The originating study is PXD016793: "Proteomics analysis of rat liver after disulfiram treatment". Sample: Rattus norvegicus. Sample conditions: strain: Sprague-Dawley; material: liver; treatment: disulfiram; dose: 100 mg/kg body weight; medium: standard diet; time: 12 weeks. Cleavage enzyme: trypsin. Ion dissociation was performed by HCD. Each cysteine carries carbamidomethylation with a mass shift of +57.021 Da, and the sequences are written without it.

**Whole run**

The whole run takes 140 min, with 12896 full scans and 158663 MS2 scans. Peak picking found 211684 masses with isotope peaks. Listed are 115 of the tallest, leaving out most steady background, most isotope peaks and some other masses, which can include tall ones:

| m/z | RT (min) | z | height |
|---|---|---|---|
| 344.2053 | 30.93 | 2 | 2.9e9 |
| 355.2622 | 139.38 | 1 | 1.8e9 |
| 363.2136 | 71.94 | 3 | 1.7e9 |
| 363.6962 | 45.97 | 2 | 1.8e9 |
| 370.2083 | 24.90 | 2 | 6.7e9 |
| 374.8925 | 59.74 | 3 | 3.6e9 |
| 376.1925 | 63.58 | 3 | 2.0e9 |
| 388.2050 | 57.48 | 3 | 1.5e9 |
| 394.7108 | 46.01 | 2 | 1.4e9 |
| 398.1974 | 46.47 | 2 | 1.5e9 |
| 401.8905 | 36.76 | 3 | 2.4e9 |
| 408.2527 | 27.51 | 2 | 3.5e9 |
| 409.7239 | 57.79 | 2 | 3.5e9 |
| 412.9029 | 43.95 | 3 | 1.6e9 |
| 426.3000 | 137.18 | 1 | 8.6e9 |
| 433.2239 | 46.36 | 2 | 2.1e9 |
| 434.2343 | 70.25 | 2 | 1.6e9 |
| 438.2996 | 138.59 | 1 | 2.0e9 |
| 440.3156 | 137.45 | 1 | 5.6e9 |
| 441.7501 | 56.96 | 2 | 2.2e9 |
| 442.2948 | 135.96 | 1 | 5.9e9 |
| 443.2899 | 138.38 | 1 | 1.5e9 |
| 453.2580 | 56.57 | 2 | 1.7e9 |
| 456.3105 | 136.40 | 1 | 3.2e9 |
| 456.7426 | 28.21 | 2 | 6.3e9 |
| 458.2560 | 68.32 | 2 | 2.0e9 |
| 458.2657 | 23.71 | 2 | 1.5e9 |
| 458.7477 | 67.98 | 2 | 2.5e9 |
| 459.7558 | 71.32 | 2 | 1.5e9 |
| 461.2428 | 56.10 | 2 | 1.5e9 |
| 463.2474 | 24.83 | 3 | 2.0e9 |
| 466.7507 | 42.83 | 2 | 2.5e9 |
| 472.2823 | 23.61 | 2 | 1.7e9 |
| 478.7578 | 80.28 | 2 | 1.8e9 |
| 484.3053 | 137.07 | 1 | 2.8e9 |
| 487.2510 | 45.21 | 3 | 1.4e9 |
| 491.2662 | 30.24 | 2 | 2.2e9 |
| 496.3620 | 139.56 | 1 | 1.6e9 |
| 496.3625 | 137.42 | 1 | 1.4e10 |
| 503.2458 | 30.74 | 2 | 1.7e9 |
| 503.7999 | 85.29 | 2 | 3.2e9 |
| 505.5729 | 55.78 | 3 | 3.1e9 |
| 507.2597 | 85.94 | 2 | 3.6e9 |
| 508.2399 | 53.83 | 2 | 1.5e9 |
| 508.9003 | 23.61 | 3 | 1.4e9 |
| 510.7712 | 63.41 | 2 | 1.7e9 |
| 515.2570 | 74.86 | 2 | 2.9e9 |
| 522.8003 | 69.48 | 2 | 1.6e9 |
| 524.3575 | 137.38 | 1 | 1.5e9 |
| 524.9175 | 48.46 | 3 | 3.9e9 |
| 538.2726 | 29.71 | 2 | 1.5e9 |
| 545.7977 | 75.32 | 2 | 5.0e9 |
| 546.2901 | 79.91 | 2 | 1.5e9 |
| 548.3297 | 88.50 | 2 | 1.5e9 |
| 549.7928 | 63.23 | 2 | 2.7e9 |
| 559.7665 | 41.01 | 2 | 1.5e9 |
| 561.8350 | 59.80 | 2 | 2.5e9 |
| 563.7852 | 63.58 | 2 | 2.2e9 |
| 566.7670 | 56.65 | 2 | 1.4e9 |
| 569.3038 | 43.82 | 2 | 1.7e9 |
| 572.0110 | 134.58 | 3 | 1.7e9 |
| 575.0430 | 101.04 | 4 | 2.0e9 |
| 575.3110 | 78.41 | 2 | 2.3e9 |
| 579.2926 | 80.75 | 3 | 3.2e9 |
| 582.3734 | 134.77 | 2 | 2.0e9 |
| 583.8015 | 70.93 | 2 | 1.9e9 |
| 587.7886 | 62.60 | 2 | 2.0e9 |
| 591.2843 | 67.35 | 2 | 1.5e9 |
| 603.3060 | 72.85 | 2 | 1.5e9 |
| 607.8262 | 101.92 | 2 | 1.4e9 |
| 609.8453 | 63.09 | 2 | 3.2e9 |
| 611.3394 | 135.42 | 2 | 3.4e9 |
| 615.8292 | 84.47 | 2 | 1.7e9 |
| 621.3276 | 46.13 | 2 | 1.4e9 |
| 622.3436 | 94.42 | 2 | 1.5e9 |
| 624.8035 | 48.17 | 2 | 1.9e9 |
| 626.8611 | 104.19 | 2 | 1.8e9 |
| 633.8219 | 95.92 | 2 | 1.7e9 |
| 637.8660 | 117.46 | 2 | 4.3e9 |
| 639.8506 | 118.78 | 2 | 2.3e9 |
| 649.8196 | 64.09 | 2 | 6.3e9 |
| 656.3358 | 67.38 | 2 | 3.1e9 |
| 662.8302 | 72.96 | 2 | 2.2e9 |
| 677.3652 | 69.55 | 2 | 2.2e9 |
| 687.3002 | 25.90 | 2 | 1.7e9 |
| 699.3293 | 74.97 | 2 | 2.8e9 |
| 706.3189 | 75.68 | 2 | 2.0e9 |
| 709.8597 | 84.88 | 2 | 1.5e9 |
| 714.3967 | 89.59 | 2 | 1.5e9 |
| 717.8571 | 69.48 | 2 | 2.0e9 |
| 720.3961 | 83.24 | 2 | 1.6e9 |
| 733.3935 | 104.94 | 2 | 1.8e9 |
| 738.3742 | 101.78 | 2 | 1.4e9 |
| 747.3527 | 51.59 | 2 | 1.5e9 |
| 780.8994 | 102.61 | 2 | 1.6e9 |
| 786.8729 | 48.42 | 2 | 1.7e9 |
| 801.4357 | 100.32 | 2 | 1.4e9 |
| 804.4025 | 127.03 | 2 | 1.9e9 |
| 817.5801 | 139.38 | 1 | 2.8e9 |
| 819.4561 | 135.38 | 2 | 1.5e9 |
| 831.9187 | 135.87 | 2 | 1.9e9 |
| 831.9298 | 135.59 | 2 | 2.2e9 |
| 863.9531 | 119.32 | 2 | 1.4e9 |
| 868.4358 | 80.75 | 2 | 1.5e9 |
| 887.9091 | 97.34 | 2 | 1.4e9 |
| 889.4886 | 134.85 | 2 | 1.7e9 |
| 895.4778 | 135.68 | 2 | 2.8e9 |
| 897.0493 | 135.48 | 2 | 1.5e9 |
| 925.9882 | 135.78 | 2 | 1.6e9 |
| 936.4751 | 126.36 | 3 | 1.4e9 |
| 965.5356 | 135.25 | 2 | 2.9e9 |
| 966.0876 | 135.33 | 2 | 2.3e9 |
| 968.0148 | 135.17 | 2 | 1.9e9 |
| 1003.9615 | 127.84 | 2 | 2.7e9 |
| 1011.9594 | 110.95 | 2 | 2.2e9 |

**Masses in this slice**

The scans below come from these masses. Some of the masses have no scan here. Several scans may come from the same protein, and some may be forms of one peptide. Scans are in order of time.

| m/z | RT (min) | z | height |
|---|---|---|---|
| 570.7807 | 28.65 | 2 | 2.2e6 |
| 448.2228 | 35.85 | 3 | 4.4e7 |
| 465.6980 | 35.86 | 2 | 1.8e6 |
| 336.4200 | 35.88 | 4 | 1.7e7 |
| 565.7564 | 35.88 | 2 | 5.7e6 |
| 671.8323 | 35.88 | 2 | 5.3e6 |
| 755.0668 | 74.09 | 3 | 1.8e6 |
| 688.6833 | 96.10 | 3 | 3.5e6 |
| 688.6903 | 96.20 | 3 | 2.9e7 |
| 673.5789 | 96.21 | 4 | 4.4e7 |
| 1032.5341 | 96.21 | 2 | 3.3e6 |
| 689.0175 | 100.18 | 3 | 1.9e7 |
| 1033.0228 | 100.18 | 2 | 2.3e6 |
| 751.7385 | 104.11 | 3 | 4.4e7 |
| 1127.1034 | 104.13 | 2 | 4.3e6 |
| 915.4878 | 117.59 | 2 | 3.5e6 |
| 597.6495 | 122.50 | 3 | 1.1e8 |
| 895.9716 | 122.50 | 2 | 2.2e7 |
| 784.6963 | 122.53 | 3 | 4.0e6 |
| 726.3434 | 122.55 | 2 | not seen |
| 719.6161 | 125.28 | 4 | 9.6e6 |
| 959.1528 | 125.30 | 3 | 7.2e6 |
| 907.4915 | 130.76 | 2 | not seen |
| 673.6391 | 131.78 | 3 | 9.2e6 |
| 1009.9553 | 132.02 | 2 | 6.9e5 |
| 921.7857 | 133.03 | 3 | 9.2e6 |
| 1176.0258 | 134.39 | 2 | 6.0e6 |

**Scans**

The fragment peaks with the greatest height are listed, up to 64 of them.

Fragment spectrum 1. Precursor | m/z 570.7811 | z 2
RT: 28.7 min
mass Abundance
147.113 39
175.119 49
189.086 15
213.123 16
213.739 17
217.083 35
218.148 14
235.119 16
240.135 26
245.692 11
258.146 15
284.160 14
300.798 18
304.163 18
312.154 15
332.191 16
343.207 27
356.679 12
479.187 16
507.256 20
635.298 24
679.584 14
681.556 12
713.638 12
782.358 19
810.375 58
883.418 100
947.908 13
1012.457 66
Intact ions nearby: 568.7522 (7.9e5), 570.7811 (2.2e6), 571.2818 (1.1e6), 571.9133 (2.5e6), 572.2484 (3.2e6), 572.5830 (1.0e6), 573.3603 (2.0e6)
Fragment assignments:
175.119 → y(1)
304.163 → y(2)
635.298 → y(5)
782.358 → y(6)
883.418 → y(7)
1012.457 → y(8)
258.146 → b(2)
240.135 → b(2)-H2O
Peptide call: KETFTTEER (confidence 99%)
Source protein: 2-oxoadipate dehydrogenase complex component E1 (Dhtkd1, Q4KLP0)

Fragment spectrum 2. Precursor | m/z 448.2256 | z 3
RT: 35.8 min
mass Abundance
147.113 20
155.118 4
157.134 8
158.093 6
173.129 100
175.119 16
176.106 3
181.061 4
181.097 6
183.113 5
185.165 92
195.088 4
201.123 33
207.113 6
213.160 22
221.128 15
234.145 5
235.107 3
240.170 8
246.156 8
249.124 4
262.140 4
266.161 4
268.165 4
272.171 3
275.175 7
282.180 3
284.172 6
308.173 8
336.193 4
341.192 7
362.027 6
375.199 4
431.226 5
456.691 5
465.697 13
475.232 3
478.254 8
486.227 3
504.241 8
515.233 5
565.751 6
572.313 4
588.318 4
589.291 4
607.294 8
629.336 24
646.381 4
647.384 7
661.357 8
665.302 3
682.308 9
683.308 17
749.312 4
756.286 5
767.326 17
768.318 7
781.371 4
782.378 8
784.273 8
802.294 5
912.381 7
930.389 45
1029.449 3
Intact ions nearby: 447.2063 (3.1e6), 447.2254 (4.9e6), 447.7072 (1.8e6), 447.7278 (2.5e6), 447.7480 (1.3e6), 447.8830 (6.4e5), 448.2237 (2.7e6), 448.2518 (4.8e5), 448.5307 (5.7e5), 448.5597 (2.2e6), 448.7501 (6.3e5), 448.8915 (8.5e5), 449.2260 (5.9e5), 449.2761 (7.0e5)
Fragment assignments:
147.113 → y(1)
284.172 → y(2)
341.192 → y(3)
478.254 → y(4)
607.294 → y(5)
767.326 → y(6)
930.389 → y(7)
465.697 → y(7)(2+)
1029.449 → y(8)
515.233 → y(8)(2+)
565.751 → y(9)(2+)
213.160 → b(2)
266.161 → y(2)-H2O
589.291 → y(5)-H2O
749.312 → y(6)-H2O
912.381 → y(7)-H2O
456.691 → y(7)-H2O(2+)
185.165 → a(2)
Peptide call: LVTVYCEHGHK (confidence 99%)
Source protein: 2-oxoadipate dehydrogenase complex component E1 (Dhtkd1, Q4KLP0)

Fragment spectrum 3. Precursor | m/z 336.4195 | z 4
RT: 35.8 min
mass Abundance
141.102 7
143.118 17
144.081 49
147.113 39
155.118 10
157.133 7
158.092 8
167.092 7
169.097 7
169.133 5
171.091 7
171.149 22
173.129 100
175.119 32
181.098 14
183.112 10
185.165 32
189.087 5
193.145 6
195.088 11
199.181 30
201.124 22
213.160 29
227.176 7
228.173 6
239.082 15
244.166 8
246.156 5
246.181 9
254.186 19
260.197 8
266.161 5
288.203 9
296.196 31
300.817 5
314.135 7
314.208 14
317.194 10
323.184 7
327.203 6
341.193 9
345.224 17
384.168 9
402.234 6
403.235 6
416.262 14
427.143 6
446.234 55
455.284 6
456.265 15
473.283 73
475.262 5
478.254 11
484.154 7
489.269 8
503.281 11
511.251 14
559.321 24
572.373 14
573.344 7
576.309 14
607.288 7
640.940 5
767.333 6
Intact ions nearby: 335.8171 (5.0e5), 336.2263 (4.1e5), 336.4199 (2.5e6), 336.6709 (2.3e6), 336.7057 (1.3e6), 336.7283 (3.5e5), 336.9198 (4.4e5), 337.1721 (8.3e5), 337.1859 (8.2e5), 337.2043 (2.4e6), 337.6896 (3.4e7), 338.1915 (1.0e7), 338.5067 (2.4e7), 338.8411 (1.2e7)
Same neutral mass as scan 2, at another charge and at about the same time. The peaks in common include scan 2's b(2), y(1), y(3), y(4), y(5) and y(6).
Fragment assignments:
147.113 → y(1)
341.193 → y(3)
478.254 → y(4)
607.288 → y(5)
767.333 → y(6)
384.168 → y(6)(2+)
213.160 → b(2)
314.208 → b(3)
266.161 → y(2)-H2O
323.184 → y(3)-H2O
296.196 → b(3)-H2O
185.165 → a(2)
Peptide call: LVTVYCEHGHK (confidence 99%)
Source protein: 2-oxoadipate dehydrogenase complex component E1 (Dhtkd1, Q4KLP0)

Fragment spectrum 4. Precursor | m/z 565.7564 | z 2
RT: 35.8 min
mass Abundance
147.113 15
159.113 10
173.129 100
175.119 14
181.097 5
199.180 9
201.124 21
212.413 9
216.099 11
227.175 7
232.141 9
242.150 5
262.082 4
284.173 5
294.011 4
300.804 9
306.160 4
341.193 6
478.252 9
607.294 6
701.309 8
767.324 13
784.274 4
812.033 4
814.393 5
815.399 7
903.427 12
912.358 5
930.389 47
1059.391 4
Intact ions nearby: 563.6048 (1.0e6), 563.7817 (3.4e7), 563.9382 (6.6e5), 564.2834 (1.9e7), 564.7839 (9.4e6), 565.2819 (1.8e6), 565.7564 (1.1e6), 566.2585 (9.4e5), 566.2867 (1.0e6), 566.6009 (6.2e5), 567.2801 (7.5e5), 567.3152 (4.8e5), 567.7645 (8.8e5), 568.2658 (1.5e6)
Against scan 3, this peptide measures about 212.15 Da lighter. The two peak together, so the shorter may have broken off the longer in the ion source. Recurring here: that scan's y(1), y(3), y(4), y(5) and y(6).
Fragment assignments:
147.113 → y(1)
284.173 → y(2)
341.193 → y(3)
478.252 → y(4)
607.294 → y(5)
767.324 → y(6)
930.389 → y(7)
201.124 → b(2)
173.129 → a(2)
Peptide call: TVYCEHGHK (confidence 99%)
Source protein: 2-oxoadipate dehydrogenase complex component E1 (Dhtkd1, Q4KLP0)

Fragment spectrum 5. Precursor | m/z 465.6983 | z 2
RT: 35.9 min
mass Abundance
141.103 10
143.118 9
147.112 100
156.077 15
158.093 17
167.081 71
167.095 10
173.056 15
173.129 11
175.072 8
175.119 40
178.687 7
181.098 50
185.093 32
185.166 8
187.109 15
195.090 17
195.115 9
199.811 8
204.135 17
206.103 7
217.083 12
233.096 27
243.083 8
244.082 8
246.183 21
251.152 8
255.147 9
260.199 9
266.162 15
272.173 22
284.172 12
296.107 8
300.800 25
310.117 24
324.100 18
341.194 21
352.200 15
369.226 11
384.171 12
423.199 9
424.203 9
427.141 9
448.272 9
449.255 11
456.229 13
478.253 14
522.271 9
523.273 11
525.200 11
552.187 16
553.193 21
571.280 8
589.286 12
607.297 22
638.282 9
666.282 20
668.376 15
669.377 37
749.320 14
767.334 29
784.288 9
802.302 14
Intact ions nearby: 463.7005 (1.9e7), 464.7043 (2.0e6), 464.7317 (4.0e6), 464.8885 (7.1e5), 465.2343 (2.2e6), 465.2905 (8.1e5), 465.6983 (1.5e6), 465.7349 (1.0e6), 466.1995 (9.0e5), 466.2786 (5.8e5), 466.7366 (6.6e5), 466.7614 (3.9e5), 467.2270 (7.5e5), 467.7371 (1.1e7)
Relative to scan 4, this peptide measures about 200.12 Da lighter. The two peak together, so the shorter may have broken off the longer in the ion source. The peaks in common include that scan's y(1), y(2), y(3), y(4), y(5) and y(6).
Fragment assignments:
147.112 → y(1)
284.172 → y(2)
341.194 → y(3)
478.253 → y(4)
607.297 → y(5)
767.334 → y(6)
384.171 → y(6)(2+)
324.100 → b(2)
784.288 → b(6)
266.162 → y(2)-H2O
589.286 → y(5)-H2O
749.320 → y(6)-H2O
296.107 → a(2)
427.141 → int. CEH
Peptide call: YCEHGHK (confidence 99%)
Source protein: 2-oxoadipate dehydrogenase complex component E1 (Dhtkd1, Q4KLP0)

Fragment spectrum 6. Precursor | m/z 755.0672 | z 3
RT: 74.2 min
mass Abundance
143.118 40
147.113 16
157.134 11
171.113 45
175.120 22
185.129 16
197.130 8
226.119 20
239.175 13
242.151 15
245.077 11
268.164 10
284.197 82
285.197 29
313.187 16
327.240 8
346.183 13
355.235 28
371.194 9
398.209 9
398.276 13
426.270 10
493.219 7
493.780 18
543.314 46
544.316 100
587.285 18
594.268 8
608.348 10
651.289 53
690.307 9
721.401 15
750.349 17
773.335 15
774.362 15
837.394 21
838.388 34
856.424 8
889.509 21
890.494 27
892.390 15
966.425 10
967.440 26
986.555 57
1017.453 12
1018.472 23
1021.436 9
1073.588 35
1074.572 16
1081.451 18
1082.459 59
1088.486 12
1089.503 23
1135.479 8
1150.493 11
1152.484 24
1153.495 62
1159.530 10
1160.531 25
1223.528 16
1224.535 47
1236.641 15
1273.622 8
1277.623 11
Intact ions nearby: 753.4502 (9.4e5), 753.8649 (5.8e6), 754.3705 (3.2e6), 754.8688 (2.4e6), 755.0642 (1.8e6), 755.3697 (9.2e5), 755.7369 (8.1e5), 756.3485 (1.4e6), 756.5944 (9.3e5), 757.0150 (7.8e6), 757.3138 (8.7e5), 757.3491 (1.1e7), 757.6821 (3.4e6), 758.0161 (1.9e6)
Fragment assignments:
175.120 → y(1)
721.401 → y(6)
889.509 → y(8)
986.555 → y(9)
493.780 → y(9)(2+)
1073.588 → y(10)
1236.641 → y(11)
890.494 → b(9)
1277.623 → b(12)
856.424 → y(16)-NH3(2+)
587.285 → b(11)-NH3(2+)
Peptide call: LNGHLANVAHYSPPAPHLQAR (confidence 90%)
Source protein: 2-oxoadipate dehydrogenase complex component E1 (Dhtkd1, Q4KLP0)
Further peaks fit a co-eluting peptide: GILAADESVGTM(+15.99)GNR/2 at m/z 753.87, with b(2) 171.113, b(3) 284.197, y(3) 346.183, b(4) 355.235, b(5) 426.270, y(4) 493.219, y(5) 594.268, y(6) 651.289, y(8) 837.394, y(12) 1223.528

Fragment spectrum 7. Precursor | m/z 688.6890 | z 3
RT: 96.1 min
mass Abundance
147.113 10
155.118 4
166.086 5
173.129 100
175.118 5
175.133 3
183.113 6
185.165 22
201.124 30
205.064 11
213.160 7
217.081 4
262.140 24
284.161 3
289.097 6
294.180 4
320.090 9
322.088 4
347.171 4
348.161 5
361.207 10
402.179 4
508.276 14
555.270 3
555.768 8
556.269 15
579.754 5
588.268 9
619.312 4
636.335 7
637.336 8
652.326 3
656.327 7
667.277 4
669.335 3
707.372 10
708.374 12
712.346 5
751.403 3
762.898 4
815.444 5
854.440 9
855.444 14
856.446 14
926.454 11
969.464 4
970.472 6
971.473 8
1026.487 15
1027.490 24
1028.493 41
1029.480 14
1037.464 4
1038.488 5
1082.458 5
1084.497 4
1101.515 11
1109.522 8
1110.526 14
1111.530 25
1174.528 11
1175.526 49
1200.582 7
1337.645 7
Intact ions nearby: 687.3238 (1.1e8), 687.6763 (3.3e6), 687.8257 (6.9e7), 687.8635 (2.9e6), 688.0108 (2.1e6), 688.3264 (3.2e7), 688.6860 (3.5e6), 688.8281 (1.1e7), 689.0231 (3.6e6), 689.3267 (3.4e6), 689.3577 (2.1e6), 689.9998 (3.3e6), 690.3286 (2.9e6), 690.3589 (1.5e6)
Fragment assignments:
175.118 → y(1)
1101.515 → y(10)
1200.582 → y(11)
1337.645 → y(12)
926.454 → y(17)(2+)
213.160 → b(2)
969.464 → y(9)-H2O
1084.497 → y(10)-NH3
185.165 → a(2)
Peptide call: LVGCAIIHVNGDSPEEVVR (confidence 90%)
Source protein: 2-oxoadipate dehydrogenase complex component E1 (Dhtkd1, Q4KLP0)
Further peaks fit a co-eluting peptide: TVM(+15.99)GDFAQFVDK/2 at m/z 687.32, with y(1) 147.113, b(2) 201.124, y(2) 262.140, b(3) 348.161, y(3) 361.207, y(4) 508.276, y(5) 636.335, b(6) 667.277, y(6) 707.372, y(7) 854.440, y(9) 1026.487

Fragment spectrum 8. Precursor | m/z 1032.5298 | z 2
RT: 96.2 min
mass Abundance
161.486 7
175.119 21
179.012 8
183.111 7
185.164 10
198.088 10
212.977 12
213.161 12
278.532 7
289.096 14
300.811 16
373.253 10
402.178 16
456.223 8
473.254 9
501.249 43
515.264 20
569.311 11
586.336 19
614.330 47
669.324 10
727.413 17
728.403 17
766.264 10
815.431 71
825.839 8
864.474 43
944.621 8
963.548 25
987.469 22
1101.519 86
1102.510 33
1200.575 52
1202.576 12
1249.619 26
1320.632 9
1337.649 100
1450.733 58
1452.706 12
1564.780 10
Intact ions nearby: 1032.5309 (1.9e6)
The same neutral mass as scan 7, in a different charge state and at about the same time. Recurring here: that scan's b(2), y(1), y(10), y(11) and y(12).
Fragment assignments:
175.119 → y(1)
373.253 → y(3)
728.403 → y(6)
815.431 → y(7)
987.469 → y(9)
1101.519 → y(10)
1200.575 → y(11)
1337.649 → y(12)
669.324 → y(12)(2+)
1450.733 → y(13)
213.161 → b(2)
501.249 → b(5)
614.330 → b(6)
727.413 → b(7)
864.474 → b(8)
963.548 → b(9)
1249.619 → b(12)
1320.632 → y(12)-NH3
185.164 → a(2)
473.254 → a(5)
586.336 → a(6)
289.096 → int. GCA
402.178 → int. GCAI
Peptide call: LVGCAIIHVNGDSPEEVVR (confidence 99%)
Source protein: 2-oxoadipate dehydrogenase complex component E1 (Dhtkd1, Q4KLP0)

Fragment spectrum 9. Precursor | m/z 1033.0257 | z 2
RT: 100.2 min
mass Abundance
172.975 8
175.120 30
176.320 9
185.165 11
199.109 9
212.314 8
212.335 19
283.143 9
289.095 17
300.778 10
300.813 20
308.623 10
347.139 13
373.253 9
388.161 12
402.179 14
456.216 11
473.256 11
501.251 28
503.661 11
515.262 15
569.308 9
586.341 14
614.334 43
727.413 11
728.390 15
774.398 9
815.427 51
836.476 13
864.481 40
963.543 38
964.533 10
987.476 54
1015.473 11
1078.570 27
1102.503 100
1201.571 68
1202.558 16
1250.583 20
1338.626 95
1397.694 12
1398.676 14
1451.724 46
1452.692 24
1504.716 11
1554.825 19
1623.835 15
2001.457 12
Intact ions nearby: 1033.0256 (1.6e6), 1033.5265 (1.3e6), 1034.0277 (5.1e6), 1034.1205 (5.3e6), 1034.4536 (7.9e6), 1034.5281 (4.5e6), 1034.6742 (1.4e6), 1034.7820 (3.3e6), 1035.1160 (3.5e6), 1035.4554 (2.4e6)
Compared with scan 7, this peptide measures about 0.99 Da heavier. Recurring here: scan 7's y(1). Shifted by that mass: that scan's y(10) to 1102.503, y(11) to 1201.571, y(12) to 1338.626.
Fragment assignments:
175.120 → y(1)
373.253 → y(3)
728.390 → y(6)
815.427 → y(7)
987.476 → y(9)
1102.503 → y(10)
1201.571 → y(11)
1338.626 → y(12)
1451.724 → y(13)
501.251 → b(5)
614.334 → b(6)
727.413 → b(7)
864.481 → b(8)
963.543 → b(9)
1078.570 → b(10)
774.398 → y(14)-NH3(2+)
185.165 → a(2)
473.256 → a(5)
586.341 → a(6)
836.476 → a(8)
289.095 → int. GCA
402.179 → int. GCAI
Peptide call: LVGCAIIHVN(+0.98)GDSPEEVVR (confidence 99%)
Source protein: 2-oxoadipate dehydrogenase complex component E1 (Dhtkd1, Q4KLP0)

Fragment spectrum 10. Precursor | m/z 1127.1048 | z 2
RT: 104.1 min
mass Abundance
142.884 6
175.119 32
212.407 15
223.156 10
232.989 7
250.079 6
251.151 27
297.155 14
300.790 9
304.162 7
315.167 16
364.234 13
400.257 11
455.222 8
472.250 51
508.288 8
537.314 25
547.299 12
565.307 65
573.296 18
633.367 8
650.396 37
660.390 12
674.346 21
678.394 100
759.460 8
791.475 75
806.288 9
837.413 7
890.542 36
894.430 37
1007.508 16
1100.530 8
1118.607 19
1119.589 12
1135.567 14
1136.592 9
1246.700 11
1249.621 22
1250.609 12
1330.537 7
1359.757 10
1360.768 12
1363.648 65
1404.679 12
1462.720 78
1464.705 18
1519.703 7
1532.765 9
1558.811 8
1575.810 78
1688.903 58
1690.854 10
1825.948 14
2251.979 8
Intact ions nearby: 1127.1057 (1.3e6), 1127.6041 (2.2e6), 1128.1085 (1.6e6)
Fragment assignments:
175.119 → y(1)
304.162 → y(2)
472.250 → y(4)
573.296 → y(5)
674.346 → y(6)
837.413 → y(7)
894.430 → y(8)
1007.508 → y(9)
1135.567 → y(10)
1249.621 → y(11)
1363.648 → y(12)
1462.720 → y(13)
1575.810 → y(14)
1688.903 → y(15)
1825.948 → y(16)
315.167 → b(4)
565.307 → b(6)
678.394 → b(7)
791.475 → b(8)
890.542 → b(9)
1246.700 → b(12)
1359.757 → b(13)
455.222 → y(4)-NH3
1558.811 → y(14)-NH3
297.155 → b(4)-H2O
547.299 → b(6)-H2O
660.390 → b(7)-H2O
537.314 → a(6)
650.396 → a(7)
1118.607 → precursor-NH3(2+)
223.156 → int. IH-CO
251.151 → int. IH
364.234 → int. IHL
1360.768 → b(13)+i
Peptide call: IGGSIHLIVNNQLGYTTPAER (confidence 99%)
Source protein: 2-oxoadipate dehydrogenase complex component E1 (Dhtkd1, Q4KLP0)

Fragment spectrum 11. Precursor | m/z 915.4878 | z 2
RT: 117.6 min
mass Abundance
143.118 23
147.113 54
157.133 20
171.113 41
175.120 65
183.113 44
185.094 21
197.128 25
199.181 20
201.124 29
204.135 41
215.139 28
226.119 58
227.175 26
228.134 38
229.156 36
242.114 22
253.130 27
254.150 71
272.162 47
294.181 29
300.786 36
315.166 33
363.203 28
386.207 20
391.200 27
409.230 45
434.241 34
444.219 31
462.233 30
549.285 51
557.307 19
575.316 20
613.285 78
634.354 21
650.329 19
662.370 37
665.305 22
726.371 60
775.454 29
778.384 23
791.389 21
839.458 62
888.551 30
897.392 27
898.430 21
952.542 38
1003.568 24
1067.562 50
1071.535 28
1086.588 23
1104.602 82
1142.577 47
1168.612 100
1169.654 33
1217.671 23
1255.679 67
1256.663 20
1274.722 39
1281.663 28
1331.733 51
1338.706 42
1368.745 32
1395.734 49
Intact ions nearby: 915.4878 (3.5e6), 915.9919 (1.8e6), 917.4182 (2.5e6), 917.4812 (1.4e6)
Fragment assignments:
175.120 → y(1)
409.230 → y(3)
613.285 → y(5)
726.371 → y(6)
839.458 → y(7)
952.542 → y(8)
1067.562 → y(9)
1168.612 → y(10)
1338.706 → y(12)
1395.734 → y(13)
201.124 → b(2)
272.162 → b(3)
1104.602 → b(11)
1217.671 → b(12)
1274.722 → b(13)
549.285 → y(5)-CH4SO
662.370 → y(6)-CH4SO
775.454 → y(7)-CH4SO
1003.568 → y(9)-CH4SO
183.113 → b(2)-H2O
254.150 → b(3)-H2O
1086.588 → b(11)-H2O
143.118 → int. GI-CO
171.113 → int. GI
197.128 → int. IT-H2O
199.181 → int. II-CO
215.139 → int. IT
227.175 → int. II
228.134 → int. GGI
391.200 → int. YGGI
Peptide call: LSAYGGITDIIIGM(+15.99)PHR (confidence 99%)
Source protein: 2-oxoadipate dehydrogenase complex component E1 (Dhtkd1, Q4KLP0)

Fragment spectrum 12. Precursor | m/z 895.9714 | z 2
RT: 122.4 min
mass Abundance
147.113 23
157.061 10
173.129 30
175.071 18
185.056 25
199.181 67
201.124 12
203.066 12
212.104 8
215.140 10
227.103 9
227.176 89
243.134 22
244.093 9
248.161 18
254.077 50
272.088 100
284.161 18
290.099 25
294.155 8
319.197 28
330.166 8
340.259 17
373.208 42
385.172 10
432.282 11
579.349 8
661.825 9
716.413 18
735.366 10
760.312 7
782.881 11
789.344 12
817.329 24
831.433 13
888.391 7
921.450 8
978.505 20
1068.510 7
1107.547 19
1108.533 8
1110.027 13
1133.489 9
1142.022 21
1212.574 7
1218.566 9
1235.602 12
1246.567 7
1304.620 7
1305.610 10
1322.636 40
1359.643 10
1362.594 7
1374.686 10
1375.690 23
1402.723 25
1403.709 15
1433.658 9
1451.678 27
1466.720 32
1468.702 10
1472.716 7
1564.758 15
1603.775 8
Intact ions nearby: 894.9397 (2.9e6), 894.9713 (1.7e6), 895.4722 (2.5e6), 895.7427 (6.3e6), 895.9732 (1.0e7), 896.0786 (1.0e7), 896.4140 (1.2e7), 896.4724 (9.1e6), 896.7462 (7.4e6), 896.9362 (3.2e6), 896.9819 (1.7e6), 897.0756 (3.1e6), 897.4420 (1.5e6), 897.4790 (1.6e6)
Fragment assignments:
147.113 → y(1)
248.161 → y(2)
319.197 → y(3)
432.282 → y(4)
579.349 → y(5)
716.413 → y(6)
831.433 → y(7)
978.505 → y(8)
1107.547 → y(9)
1235.602 → y(10)
1322.636 → y(11)
661.825 → y(11)(2+)
1451.678 → y(12)
1564.758 → y(13)
782.881 → y(13)(2+)
227.176 → b(2)
340.259 → b(3)
1212.574 → b(10)
1359.643 → b(11)
1218.566 → y(10)-NH3
1304.620 → y(11)-H2O
1305.610 → y(11)-NH3
1433.658 → y(12)-H2O
199.181 → a(2)
215.140 → int. LE-CO
243.134 → int. LE
330.166 → int. LES
Peptide call: LLLESQEFDHFLATK (confidence 99%)
Source protein: 2-oxoadipate dehydrogenase complex component E1 (Dhtkd1, Q4KLP0)
Further peaks fit a co-eluting peptide: DSSLGGDYMGVHPMGLFWSM(+15.99)KPEK/3 at m/z 895.74, with b(2) 203.066, b(3) 290.099, y(3) 373.208, y(6) 735.366, y(7) 921.450, y(8) 1068.510, y(12) 1466.720, y(13) 1603.775

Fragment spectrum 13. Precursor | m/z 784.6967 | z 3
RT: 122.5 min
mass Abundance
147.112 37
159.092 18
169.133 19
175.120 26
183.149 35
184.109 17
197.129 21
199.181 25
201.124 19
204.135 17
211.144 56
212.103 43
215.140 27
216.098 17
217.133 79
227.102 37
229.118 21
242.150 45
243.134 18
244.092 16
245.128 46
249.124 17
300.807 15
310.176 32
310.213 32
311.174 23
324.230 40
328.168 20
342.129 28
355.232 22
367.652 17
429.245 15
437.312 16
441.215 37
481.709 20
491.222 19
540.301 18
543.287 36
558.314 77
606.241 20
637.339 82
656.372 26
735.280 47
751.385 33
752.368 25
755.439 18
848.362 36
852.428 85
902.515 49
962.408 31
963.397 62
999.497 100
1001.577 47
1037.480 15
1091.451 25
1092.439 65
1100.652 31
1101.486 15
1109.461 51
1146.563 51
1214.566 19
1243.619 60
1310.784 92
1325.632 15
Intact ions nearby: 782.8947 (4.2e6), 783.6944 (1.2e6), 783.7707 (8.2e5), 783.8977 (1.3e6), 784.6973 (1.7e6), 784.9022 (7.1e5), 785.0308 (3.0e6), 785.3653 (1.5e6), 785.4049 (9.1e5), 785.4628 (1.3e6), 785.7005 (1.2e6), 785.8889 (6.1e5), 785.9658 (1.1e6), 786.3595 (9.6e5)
Fragment assignments:
147.112 → y(1)
310.176 → y(2)
441.215 → y(3)
637.339 → y(5)
751.385 → y(6)
852.428 → y(7)
999.497 → y(8)
1146.563 → y(9)
1243.619 → y(10)
1109.461 → b(9)
606.241 → b(5)-NH3
735.280 → b(6)-NH3
367.652 → b(6)-H2O(2+)
848.362 → b(7)-NH3
962.408 → b(8)-H2O
963.397 → b(8)-NH3
481.709 → b(8)-H2O(2+)
1091.451 → b(9)-H2O
1092.439 → b(9)-NH3
169.133 → int. PV-CO
184.109 → int. NP-CO
197.129 → int. PV
201.124 → int. LD-CO
212.103 → int. NP
215.140 → int. EL-CO
216.098 → int. TN
217.133 → int. PF-CO
227.102 → int. EP
229.118 → int. LD
243.134 → int. EL
244.092 → int. NE
245.128 → int. PF
249.124 → int. FT
328.168 → int. PVM
342.129 → int. DEP
159.092 → Imm-W
Peptide call: QWGHNELDEPFFTNPVMYK (confidence 99%)
Source protein: 2-oxoadipate dehydrogenase complex component E1 (Dhtkd1, Q4KLP0)

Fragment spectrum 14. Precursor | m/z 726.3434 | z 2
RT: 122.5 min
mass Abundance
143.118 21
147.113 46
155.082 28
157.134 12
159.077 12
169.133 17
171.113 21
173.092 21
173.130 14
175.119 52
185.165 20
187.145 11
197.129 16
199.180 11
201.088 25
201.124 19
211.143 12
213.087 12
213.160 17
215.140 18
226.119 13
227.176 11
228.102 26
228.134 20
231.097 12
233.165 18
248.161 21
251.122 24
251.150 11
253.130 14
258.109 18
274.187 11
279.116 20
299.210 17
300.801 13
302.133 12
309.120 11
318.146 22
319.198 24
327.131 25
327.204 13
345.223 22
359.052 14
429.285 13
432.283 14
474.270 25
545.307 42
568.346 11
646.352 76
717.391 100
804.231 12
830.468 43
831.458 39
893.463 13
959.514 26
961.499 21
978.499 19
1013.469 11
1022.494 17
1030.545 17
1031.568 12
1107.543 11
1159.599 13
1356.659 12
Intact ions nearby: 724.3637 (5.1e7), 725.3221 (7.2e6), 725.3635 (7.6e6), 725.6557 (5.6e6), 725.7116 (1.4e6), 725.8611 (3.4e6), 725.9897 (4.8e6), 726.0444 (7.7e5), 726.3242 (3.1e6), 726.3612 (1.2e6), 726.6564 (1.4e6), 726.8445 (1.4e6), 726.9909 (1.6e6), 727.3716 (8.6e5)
Against scan 12, this peptide measures about 339.26 Da lighter. The peaks in common include scan 12's y(1), y(2), y(3), y(4), y(8) and y(9).
Fragment assignments:
147.113 → y(1)
248.161 → y(2)
319.198 → y(3)
432.283 → y(4)
978.499 → y(8)
1107.543 → y(9)
327.131 → b(3)-H2O
Peptide call: ESQEFDHFLATK (confidence 80%); alternatively anything else (confidence 20%)
Source protein: 2-oxoadipate dehydrogenase complex component E1 (Dhtkd1, Q4KLP0), if the peptide is right

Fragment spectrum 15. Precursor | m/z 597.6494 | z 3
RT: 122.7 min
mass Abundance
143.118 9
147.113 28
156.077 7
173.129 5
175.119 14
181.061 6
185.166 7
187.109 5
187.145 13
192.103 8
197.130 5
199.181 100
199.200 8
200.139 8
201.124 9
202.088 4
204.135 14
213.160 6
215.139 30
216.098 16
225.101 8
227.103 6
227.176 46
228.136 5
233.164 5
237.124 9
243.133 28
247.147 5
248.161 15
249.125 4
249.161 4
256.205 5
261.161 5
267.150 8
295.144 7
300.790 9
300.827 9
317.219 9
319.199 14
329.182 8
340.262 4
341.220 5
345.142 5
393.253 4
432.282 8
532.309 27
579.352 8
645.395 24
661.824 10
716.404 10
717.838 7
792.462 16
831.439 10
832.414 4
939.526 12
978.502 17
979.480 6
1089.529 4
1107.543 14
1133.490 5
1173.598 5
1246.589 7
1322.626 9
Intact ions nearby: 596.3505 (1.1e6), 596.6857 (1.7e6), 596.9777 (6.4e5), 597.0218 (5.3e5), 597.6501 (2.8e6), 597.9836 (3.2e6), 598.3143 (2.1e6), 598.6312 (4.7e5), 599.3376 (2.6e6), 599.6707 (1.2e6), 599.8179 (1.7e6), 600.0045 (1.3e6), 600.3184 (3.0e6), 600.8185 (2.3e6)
The same neutral mass as scan 12, at another charge and at about the same time. Recurring here: scan 12's y(4), y(5), y(6), y(7), y(8), y(9), y(11) and y(11)(2+).
Fragment assignments:
147.113 → y(1)
248.161 → y(2)
319.199 → y(3)
432.282 → y(4)
579.352 → y(5)
716.404 → y(6)
831.439 → y(7)
978.502 → y(8)
1107.543 → y(9)
1322.626 → y(11)
661.824 → y(11)(2+)
227.176 → b(2)
340.262 → b(3)
1089.529 → y(9)-H2O
717.838 → y(12)-NH3(2+)
199.181 → a(2)
215.139 → int. LE-CO
216.098 → int. SQ
233.164 → int. FL-CO
243.133 → int. LE
261.161 → int. FL
345.142 → int. ESQ
Peptide call: LLLESQEFDHFLATK (confidence 99%)
Source protein: 2-oxoadipate dehydrogenase complex component E1 (Dhtkd1, Q4KLP0)

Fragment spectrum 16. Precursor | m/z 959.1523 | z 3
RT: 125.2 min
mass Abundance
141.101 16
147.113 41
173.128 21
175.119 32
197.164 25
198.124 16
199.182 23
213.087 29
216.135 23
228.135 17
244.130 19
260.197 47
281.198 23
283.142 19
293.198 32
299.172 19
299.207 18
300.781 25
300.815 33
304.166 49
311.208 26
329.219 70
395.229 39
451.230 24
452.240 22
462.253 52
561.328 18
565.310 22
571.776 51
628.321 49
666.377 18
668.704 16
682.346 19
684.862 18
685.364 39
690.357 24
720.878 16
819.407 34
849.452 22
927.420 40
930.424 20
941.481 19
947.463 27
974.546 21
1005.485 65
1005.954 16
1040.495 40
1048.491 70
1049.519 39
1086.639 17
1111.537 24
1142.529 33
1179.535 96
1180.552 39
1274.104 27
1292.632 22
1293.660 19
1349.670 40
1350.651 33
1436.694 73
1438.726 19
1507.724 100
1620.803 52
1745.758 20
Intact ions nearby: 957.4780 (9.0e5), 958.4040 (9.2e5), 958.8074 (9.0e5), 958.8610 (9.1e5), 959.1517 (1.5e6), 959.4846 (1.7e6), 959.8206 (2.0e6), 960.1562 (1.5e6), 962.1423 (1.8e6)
Fragment assignments:
147.113 → y(1)
260.197 → y(2)
462.253 → y(4)
561.328 → y(5)
690.357 → y(6)
819.407 → y(7)
947.463 → y(8)
1179.535 → y(10)
1292.632 → y(11)
1349.670 → y(12)
1436.694 → y(13)
1507.724 → y(14)
1620.803 → y(15)
1274.104 → y(23)(2+)
216.135 → b(2)
329.219 → b(3)
1005.485 → b(9)
1142.529 → b(10)
571.776 → b(10)(2+)
628.321 → b(11)(2+)
684.862 → b(12)(2+)
930.424 → y(8)-NH3
198.124 → b(2)-H2O
311.208 → b(3)-H2O
213.087 → int. PD
451.230 → int. AEHL
Peptide call: KSIPDTYAEHLIASGLMTQEEVSDIK (confidence 99%)
Source protein: 2-oxoadipate dehydrogenase complex component E1 (Dhtkd1, Q4KLP0)

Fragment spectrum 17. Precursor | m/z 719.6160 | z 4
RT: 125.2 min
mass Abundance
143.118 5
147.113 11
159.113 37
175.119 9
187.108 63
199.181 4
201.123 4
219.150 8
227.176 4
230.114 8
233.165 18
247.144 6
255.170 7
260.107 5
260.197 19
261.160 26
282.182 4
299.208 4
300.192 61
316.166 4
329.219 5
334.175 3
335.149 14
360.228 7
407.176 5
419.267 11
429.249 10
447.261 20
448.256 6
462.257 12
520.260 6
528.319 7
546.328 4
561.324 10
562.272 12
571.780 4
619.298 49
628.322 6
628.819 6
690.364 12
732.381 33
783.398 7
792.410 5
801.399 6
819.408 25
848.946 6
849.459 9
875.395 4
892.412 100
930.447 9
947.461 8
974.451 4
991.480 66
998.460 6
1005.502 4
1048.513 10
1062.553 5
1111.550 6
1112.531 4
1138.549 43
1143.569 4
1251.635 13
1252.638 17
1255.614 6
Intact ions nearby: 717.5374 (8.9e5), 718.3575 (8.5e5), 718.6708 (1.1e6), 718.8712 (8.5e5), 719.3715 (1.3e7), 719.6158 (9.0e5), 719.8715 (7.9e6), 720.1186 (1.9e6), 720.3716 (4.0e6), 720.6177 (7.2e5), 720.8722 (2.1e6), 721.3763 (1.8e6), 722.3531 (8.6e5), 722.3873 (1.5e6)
The same neutral mass as scan 16, at another charge and at about the same time. Shared peaks include that scan's b(11)(2+), y(1), y(2), y(4), y(5), y(6), y(7) and y(8).
Fragment assignments:
147.113 → y(1)
260.197 → y(2)
462.257 → y(4)
561.324 → y(5)
690.364 → y(6)
819.408 → y(7)
947.461 → y(8)
1048.513 → y(9)
329.219 → b(3)
1005.502 → b(9)
571.780 → b(10)(2+)
1255.614 → b(11)
628.322 → b(11)(2+)
792.410 → b(15)(2+)
848.946 → b(16)(2+)
801.399 → y(7)-H2O
930.447 → y(8)-NH3
991.480 → y(18)-H2O(2+)
783.398 → b(15)-H2O(2+)
628.819 → b(11)(2+)+i
Peptide call: KSIPDTYAEHLIASGLMTQEEVSDIK (confidence 99%)
Source protein: 2-oxoadipate dehydrogenase complex component E1 (Dhtkd1, Q4KLP0)

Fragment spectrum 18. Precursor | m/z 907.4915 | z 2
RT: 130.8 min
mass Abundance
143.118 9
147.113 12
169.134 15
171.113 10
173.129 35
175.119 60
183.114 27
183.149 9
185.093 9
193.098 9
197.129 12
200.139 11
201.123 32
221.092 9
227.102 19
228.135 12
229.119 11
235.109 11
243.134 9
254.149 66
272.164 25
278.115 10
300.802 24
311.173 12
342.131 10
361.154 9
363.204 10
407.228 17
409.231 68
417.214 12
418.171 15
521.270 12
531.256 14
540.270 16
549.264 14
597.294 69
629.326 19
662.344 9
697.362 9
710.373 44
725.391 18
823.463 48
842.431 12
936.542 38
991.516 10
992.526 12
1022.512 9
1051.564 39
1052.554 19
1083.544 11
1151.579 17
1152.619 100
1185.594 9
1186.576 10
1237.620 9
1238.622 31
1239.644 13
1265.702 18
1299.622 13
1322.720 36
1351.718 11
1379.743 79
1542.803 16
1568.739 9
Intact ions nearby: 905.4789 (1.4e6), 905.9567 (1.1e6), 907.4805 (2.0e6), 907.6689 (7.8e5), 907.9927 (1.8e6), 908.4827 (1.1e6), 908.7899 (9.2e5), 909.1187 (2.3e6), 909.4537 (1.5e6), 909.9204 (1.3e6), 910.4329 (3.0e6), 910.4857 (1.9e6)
Relative to scan 11, this peptide measures about 15.99 Da lighter. Recurring here: that scan's b(2), b(3), y(1) and y(3). Moved by the same mass: that scan's y(5) to 597.294, y(6) to 710.373, y(7) to 823.463, y(8) to 936.542, y(9) to 1051.564.
Fragment assignments:
175.119 → y(1)
409.231 → y(3)
540.270 → y(4)
597.294 → y(5)
710.373 → y(6)
823.463 → y(7)
936.542 → y(8)
1051.564 → y(9)
1152.619 → y(10)
1265.702 → y(11)
1322.720 → y(12)
1379.743 → y(13)
1542.803 → y(14)
201.123 → b(2)
272.164 → b(3)
549.264 → b(6)
662.344 → b(7)
991.516 → b(10)
842.431 → y(16)-NH3(2+)
183.114 → b(2)-H2O
254.149 → b(3)-H2O
417.214 → b(4)-H2O
531.256 → b(6)-H2O
173.129 → a(2)
521.270 → a(6)
143.118 → int. GI-CO
171.113 → int. GI
193.098 → int. YG-CO
221.092 → int. YG
228.135 → int. GGI
229.119 → int. DI
235.109 → int. AY
278.115 → int. YGG
992.526 → b(10)+i
Peptide call: LSAYGGITDIIIGMPHR (confidence 90%)
Source protein: 2-oxoadipate dehydrogenase complex component E1 (Dhtkd1, Q4KLP0)

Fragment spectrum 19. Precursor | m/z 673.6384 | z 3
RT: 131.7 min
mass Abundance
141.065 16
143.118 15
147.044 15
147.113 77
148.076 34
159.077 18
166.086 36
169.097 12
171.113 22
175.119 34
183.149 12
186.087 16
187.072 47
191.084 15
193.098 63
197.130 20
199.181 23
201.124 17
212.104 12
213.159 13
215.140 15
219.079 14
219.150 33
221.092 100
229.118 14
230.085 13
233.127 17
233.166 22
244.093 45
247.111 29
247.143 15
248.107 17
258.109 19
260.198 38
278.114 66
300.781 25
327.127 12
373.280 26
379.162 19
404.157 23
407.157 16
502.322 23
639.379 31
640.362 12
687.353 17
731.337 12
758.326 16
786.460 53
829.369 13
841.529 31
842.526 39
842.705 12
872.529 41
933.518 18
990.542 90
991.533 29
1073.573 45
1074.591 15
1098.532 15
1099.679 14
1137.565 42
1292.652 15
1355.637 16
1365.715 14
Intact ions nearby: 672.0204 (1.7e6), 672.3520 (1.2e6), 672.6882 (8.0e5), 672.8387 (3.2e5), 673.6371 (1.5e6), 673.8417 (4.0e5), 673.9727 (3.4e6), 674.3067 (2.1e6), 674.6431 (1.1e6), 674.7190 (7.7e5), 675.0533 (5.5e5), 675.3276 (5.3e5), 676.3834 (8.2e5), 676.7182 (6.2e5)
Fragment assignments:
147.113 → y(1)
260.198 → y(2)
373.280 → y(3)
502.322 → y(4)
639.379 → y(5)
786.460 → y(6)
933.518 → y(7)
990.542 → y(8)
1137.565 → y(9)
1355.637 → y(11)
221.092 → b(2)
278.114 → b(3)
407.157 → b(4)
1073.573 → y(9)-CH4SO
193.098 → a(2)
379.162 → a(4)
244.093 → int. GGE
258.109 → int. EGA
Peptide call: YGGEGAESMM(+15.99)GFFHELLK (confidence 90%); alternatively YGGEGAESM(+15.99)MGFFHELLK (confidence 5%)
Source protein: 2-oxoadipate dehydrogenase complex component E1 (Dhtkd1, Q4KLP0)

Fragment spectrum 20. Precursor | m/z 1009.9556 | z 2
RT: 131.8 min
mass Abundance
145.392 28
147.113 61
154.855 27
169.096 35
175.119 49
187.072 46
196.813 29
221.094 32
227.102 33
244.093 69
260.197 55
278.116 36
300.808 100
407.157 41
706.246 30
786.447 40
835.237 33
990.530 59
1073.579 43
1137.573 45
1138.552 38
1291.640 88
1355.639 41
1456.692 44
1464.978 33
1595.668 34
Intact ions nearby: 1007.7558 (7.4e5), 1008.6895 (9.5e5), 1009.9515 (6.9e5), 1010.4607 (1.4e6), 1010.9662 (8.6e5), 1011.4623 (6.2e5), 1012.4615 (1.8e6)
The same neutral mass as scan 19, at another charge and at about the same time. Recurring here: that scan's b(3), b(4), y(1), y(2), y(6), y(8), y(9) and y(11).
Fragment assignments:
147.113 → y(1)
260.197 → y(2)
786.447 → y(6)
990.530 → y(8)
1137.573 → y(9)
1355.639 → y(11)
221.094 → b(2)
278.116 → b(3)
407.157 → b(4)
1073.579 → y(9)-CH4SO
244.093 → int. GGE
Peptide call: YGGEGAESMM(+15.99)GFFHELLK (confidence 90%); alternatively YGGEGAESM(+15.99)MGFFHELLK (confidence 5%)
Source protein: 2-oxoadipate dehydrogenase complex component E1 (Dhtkd1, Q4KLP0)

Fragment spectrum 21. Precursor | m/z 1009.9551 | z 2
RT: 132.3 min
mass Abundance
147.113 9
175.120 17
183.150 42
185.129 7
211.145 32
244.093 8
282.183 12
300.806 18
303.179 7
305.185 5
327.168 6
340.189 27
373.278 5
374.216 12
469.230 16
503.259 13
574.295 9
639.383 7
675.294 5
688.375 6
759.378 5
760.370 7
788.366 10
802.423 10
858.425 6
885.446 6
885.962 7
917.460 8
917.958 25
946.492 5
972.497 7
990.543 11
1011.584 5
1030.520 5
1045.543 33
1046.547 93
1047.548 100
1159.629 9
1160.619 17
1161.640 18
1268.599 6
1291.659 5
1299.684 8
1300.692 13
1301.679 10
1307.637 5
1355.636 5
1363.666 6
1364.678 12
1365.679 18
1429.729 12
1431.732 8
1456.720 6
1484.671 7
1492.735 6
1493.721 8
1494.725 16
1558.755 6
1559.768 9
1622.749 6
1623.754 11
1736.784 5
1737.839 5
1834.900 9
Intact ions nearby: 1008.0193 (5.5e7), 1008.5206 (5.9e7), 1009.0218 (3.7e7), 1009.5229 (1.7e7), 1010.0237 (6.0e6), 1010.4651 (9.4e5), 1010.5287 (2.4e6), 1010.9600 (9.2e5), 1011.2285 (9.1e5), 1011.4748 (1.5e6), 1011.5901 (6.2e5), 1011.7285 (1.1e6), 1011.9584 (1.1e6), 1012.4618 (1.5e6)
The same precursor as scan 20. The peaks in common include scan 20's y(1), y(8) and y(11).
Fragment assignments:
147.113 → y(1)
373.278 → y(3)
639.383 → y(5)
990.543 → y(8)
1268.599 → y(10)
1355.636 → y(11)
1484.671 → y(12)
Peptide call: YGGEGAESMM(+15.99)GFFHELLK (confidence 55%); alternatively YGGEGAESM(+15.99)MGFFHELLK (confidence 35%)
Source protein: 2-oxoadipate dehydrogenase complex component E1 (Dhtkd1, Q4KLP0)

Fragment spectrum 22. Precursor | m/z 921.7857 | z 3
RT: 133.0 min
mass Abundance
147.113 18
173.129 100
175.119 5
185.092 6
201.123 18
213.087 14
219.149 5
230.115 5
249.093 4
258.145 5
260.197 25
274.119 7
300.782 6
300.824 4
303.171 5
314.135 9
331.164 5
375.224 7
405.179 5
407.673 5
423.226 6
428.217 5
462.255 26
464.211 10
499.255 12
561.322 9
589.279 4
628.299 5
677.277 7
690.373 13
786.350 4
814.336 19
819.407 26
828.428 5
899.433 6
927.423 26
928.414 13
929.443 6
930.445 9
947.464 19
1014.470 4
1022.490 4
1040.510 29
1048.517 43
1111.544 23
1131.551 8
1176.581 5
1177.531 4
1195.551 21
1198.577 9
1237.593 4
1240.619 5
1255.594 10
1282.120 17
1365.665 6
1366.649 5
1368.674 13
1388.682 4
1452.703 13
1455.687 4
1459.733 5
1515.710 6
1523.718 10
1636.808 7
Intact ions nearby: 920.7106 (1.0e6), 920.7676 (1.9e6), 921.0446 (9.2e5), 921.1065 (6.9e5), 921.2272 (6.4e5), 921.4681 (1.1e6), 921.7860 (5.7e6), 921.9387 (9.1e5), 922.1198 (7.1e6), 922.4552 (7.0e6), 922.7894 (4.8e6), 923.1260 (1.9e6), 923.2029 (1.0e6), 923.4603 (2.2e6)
Against scan 17, this peptide measures about 112.10 Da lighter. The peaks in common include that scan's y(1), y(2), y(4), y(5), y(6), y(7), y(8) and y(9).
Fragment assignments:
147.113 → y(1)
260.197 → y(2)
375.224 → y(3)
462.255 → y(4)
561.322 → y(5)
690.373 → y(6)
819.407 → y(7)
947.464 → y(8)
1048.517 → y(9)
1195.551 → y(10)
1365.665 → y(12)
1452.703 → y(13)
1523.718 → y(14)
1636.808 → y(15)
1282.120 → y(23)(2+)
201.123 → b(2)
1240.619 → b(11)
1455.687 → b(14)
929.443 → y(8)-H2O
930.445 → y(8)-NH3
1131.551 → y(10)-CH4SO
1177.531 → y(10)-H2O
589.279 → y(10)-H2O(2+)
1388.682 → y(13)-CH4SO
1459.733 → y(14)-CH4SO
173.129 → a(2)
185.092 → int. PD-CO
213.087 → int. PD
230.115 → int. TQ
258.145 → int. SGL
314.135 → int. PDT
405.179 → int. SGLM(+15.99)
677.277 → int. PDTYAE
Peptide call: SIPDTYAEHLIASGLM(+15.99)TQEEVSDIK (confidence 99%)
Source protein: 2-oxoadipate dehydrogenase complex component E1 (Dhtkd1, Q4KLP0)

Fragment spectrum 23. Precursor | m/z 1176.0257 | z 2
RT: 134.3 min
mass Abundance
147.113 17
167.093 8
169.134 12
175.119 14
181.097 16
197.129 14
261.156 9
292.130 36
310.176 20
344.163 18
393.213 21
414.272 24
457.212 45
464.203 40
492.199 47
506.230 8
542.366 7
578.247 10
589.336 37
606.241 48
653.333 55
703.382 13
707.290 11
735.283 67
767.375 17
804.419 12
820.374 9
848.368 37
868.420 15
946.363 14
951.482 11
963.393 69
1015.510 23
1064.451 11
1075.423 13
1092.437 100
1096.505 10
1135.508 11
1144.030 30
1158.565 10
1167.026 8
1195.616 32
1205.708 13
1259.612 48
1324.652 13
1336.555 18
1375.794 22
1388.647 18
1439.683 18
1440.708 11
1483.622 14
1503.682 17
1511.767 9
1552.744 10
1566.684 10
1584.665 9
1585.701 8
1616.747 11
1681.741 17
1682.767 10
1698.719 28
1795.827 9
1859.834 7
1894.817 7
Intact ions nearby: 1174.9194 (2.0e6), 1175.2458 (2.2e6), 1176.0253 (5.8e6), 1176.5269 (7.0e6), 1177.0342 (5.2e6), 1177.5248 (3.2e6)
Fragment assignments:
147.113 → y(1)
310.176 → y(2)
457.212 → y(3)
653.333 → y(5)
767.375 → y(6)
868.420 → y(7)
1259.612 → y(10)
1388.647 → y(11)
1503.682 → y(12)
1859.834 → y(15)
492.199 → b(4)
606.241 → b(5)
735.283 → b(6)
848.368 → b(7)
963.393 → b(8)
1092.437 → b(9)
1336.555 → b(11)
1483.622 → b(12)
1584.665 → b(13)
1698.719 → b(14)
393.213 → y(3)-CH4SO
589.336 → y(5)-CH4SO
703.382 → y(6)-CH4SO
804.419 → y(7)-CH4SO
1195.616 → y(10)-CH4SO
1324.652 → y(11)-CH4SO
1439.683 → y(12)-CH4SO
946.363 → b(8)-NH3
464.203 → a(4)
578.247 → a(5)
707.290 → a(6)
820.374 → a(7)
1144.030 → precursor-CH4SO(2+)
1167.026 → precursor-H2O(2+)
169.134 → int. PV-CO
197.129 → int. PV
344.163 → int. PVM(+15.99)
Peptide call: (-17.03)-QWGHNELDEPFFTNPVM(+15.99)YK (confidence 99%)
Source protein: 2-oxoadipate dehydrogenase complex component E1 (Dhtkd1, Q4KLP0)

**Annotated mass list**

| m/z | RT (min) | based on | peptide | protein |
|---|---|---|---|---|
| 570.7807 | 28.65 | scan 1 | KETFTTEER | Dhtkd1 |
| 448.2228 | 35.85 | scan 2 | LVTVYCEHGHK | Dhtkd1 |
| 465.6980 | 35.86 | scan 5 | YCEHGHK | Dhtkd1 |
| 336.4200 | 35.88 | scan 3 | LVTVYCEHGHK | Dhtkd1 |
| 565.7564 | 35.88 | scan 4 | TVYCEHGHK | Dhtkd1 |
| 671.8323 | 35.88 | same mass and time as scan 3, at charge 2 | LVTVYCEHGHK | Dhtkd1 |
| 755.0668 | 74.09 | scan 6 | LNGHLANVAHYSPPAPHLQAR | Dhtkd1 |
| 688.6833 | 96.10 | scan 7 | LVGCAIIHVNGDSPEEVVR | Dhtkd1 |
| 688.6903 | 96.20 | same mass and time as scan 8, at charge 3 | LVGCAIIHVNGDSPEEVVR | Dhtkd1 |
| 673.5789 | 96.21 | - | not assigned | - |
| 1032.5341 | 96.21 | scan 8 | LVGCAIIHVNGDSPEEVVR | Dhtkd1 |
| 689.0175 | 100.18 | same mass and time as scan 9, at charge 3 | LVGCAIIHVN(+0.98)GDSPEEVVR | Dhtkd1 |
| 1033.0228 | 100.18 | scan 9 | LVGCAIIHVN(+0.98)GDSPEEVVR | Dhtkd1 |
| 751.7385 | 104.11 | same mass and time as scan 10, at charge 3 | IGGSIHLIVNNQLGYTTPAER | Dhtkd1 |
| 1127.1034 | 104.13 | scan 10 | IGGSIHLIVNNQLGYTTPAER | Dhtkd1 |
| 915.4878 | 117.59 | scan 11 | LSAYGGITDIIIGM(+15.99)PHR | Dhtkd1 |
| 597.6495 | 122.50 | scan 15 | LLLESQEFDHFLATK | Dhtkd1 |
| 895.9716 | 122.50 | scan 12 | LLLESQEFDHFLATK | Dhtkd1 |
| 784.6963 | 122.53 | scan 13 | QWGHNELDEPFFTNPVMYK | Dhtkd1 |
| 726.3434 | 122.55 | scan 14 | ESQEFDHFLATK (uncertain) | Dhtkd1, if the peptide is right |
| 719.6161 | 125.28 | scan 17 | KSIPDTYAEHLIASGLMTQEEVSDIK | Dhtkd1 |
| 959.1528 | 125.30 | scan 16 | KSIPDTYAEHLIASGLMTQEEVSDIK | Dhtkd1 |
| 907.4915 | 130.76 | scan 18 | LSAYGGITDIIIGMPHR | Dhtkd1 |
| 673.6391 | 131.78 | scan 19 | YGGEGAESMM(+15.99)GFFHELLK (site uncertain) | Dhtkd1 |
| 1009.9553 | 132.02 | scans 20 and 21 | YGGEGAESMM(+15.99)GFFHELLK (site uncertain) | Dhtkd1 |
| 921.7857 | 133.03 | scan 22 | SIPDTYAEHLIASGLM(+15.99)TQEEVSDIK | Dhtkd1 |
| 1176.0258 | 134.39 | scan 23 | (-17.03)-QWGHNELDEPFFTNPVM(+15.99)YK | Dhtkd1 |

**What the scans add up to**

- Scans 1, 2, 3, 4, 5, 6, 7, 8, 9, 10, 11, 12, 13, 15, 16, 17, 18, 19, 20, 21, 22 and 23: 13 peptides of 2-oxoadipate dehydrogenase complex component E1 (Dhtkd1, Q4KLP0). These scans cover residues 59-69, 155-163, 169-183, 190-224, 356-376, 389-407, 432-450, 456-481 and 488-508 of its 920 residues. Scan 14 may belong here too.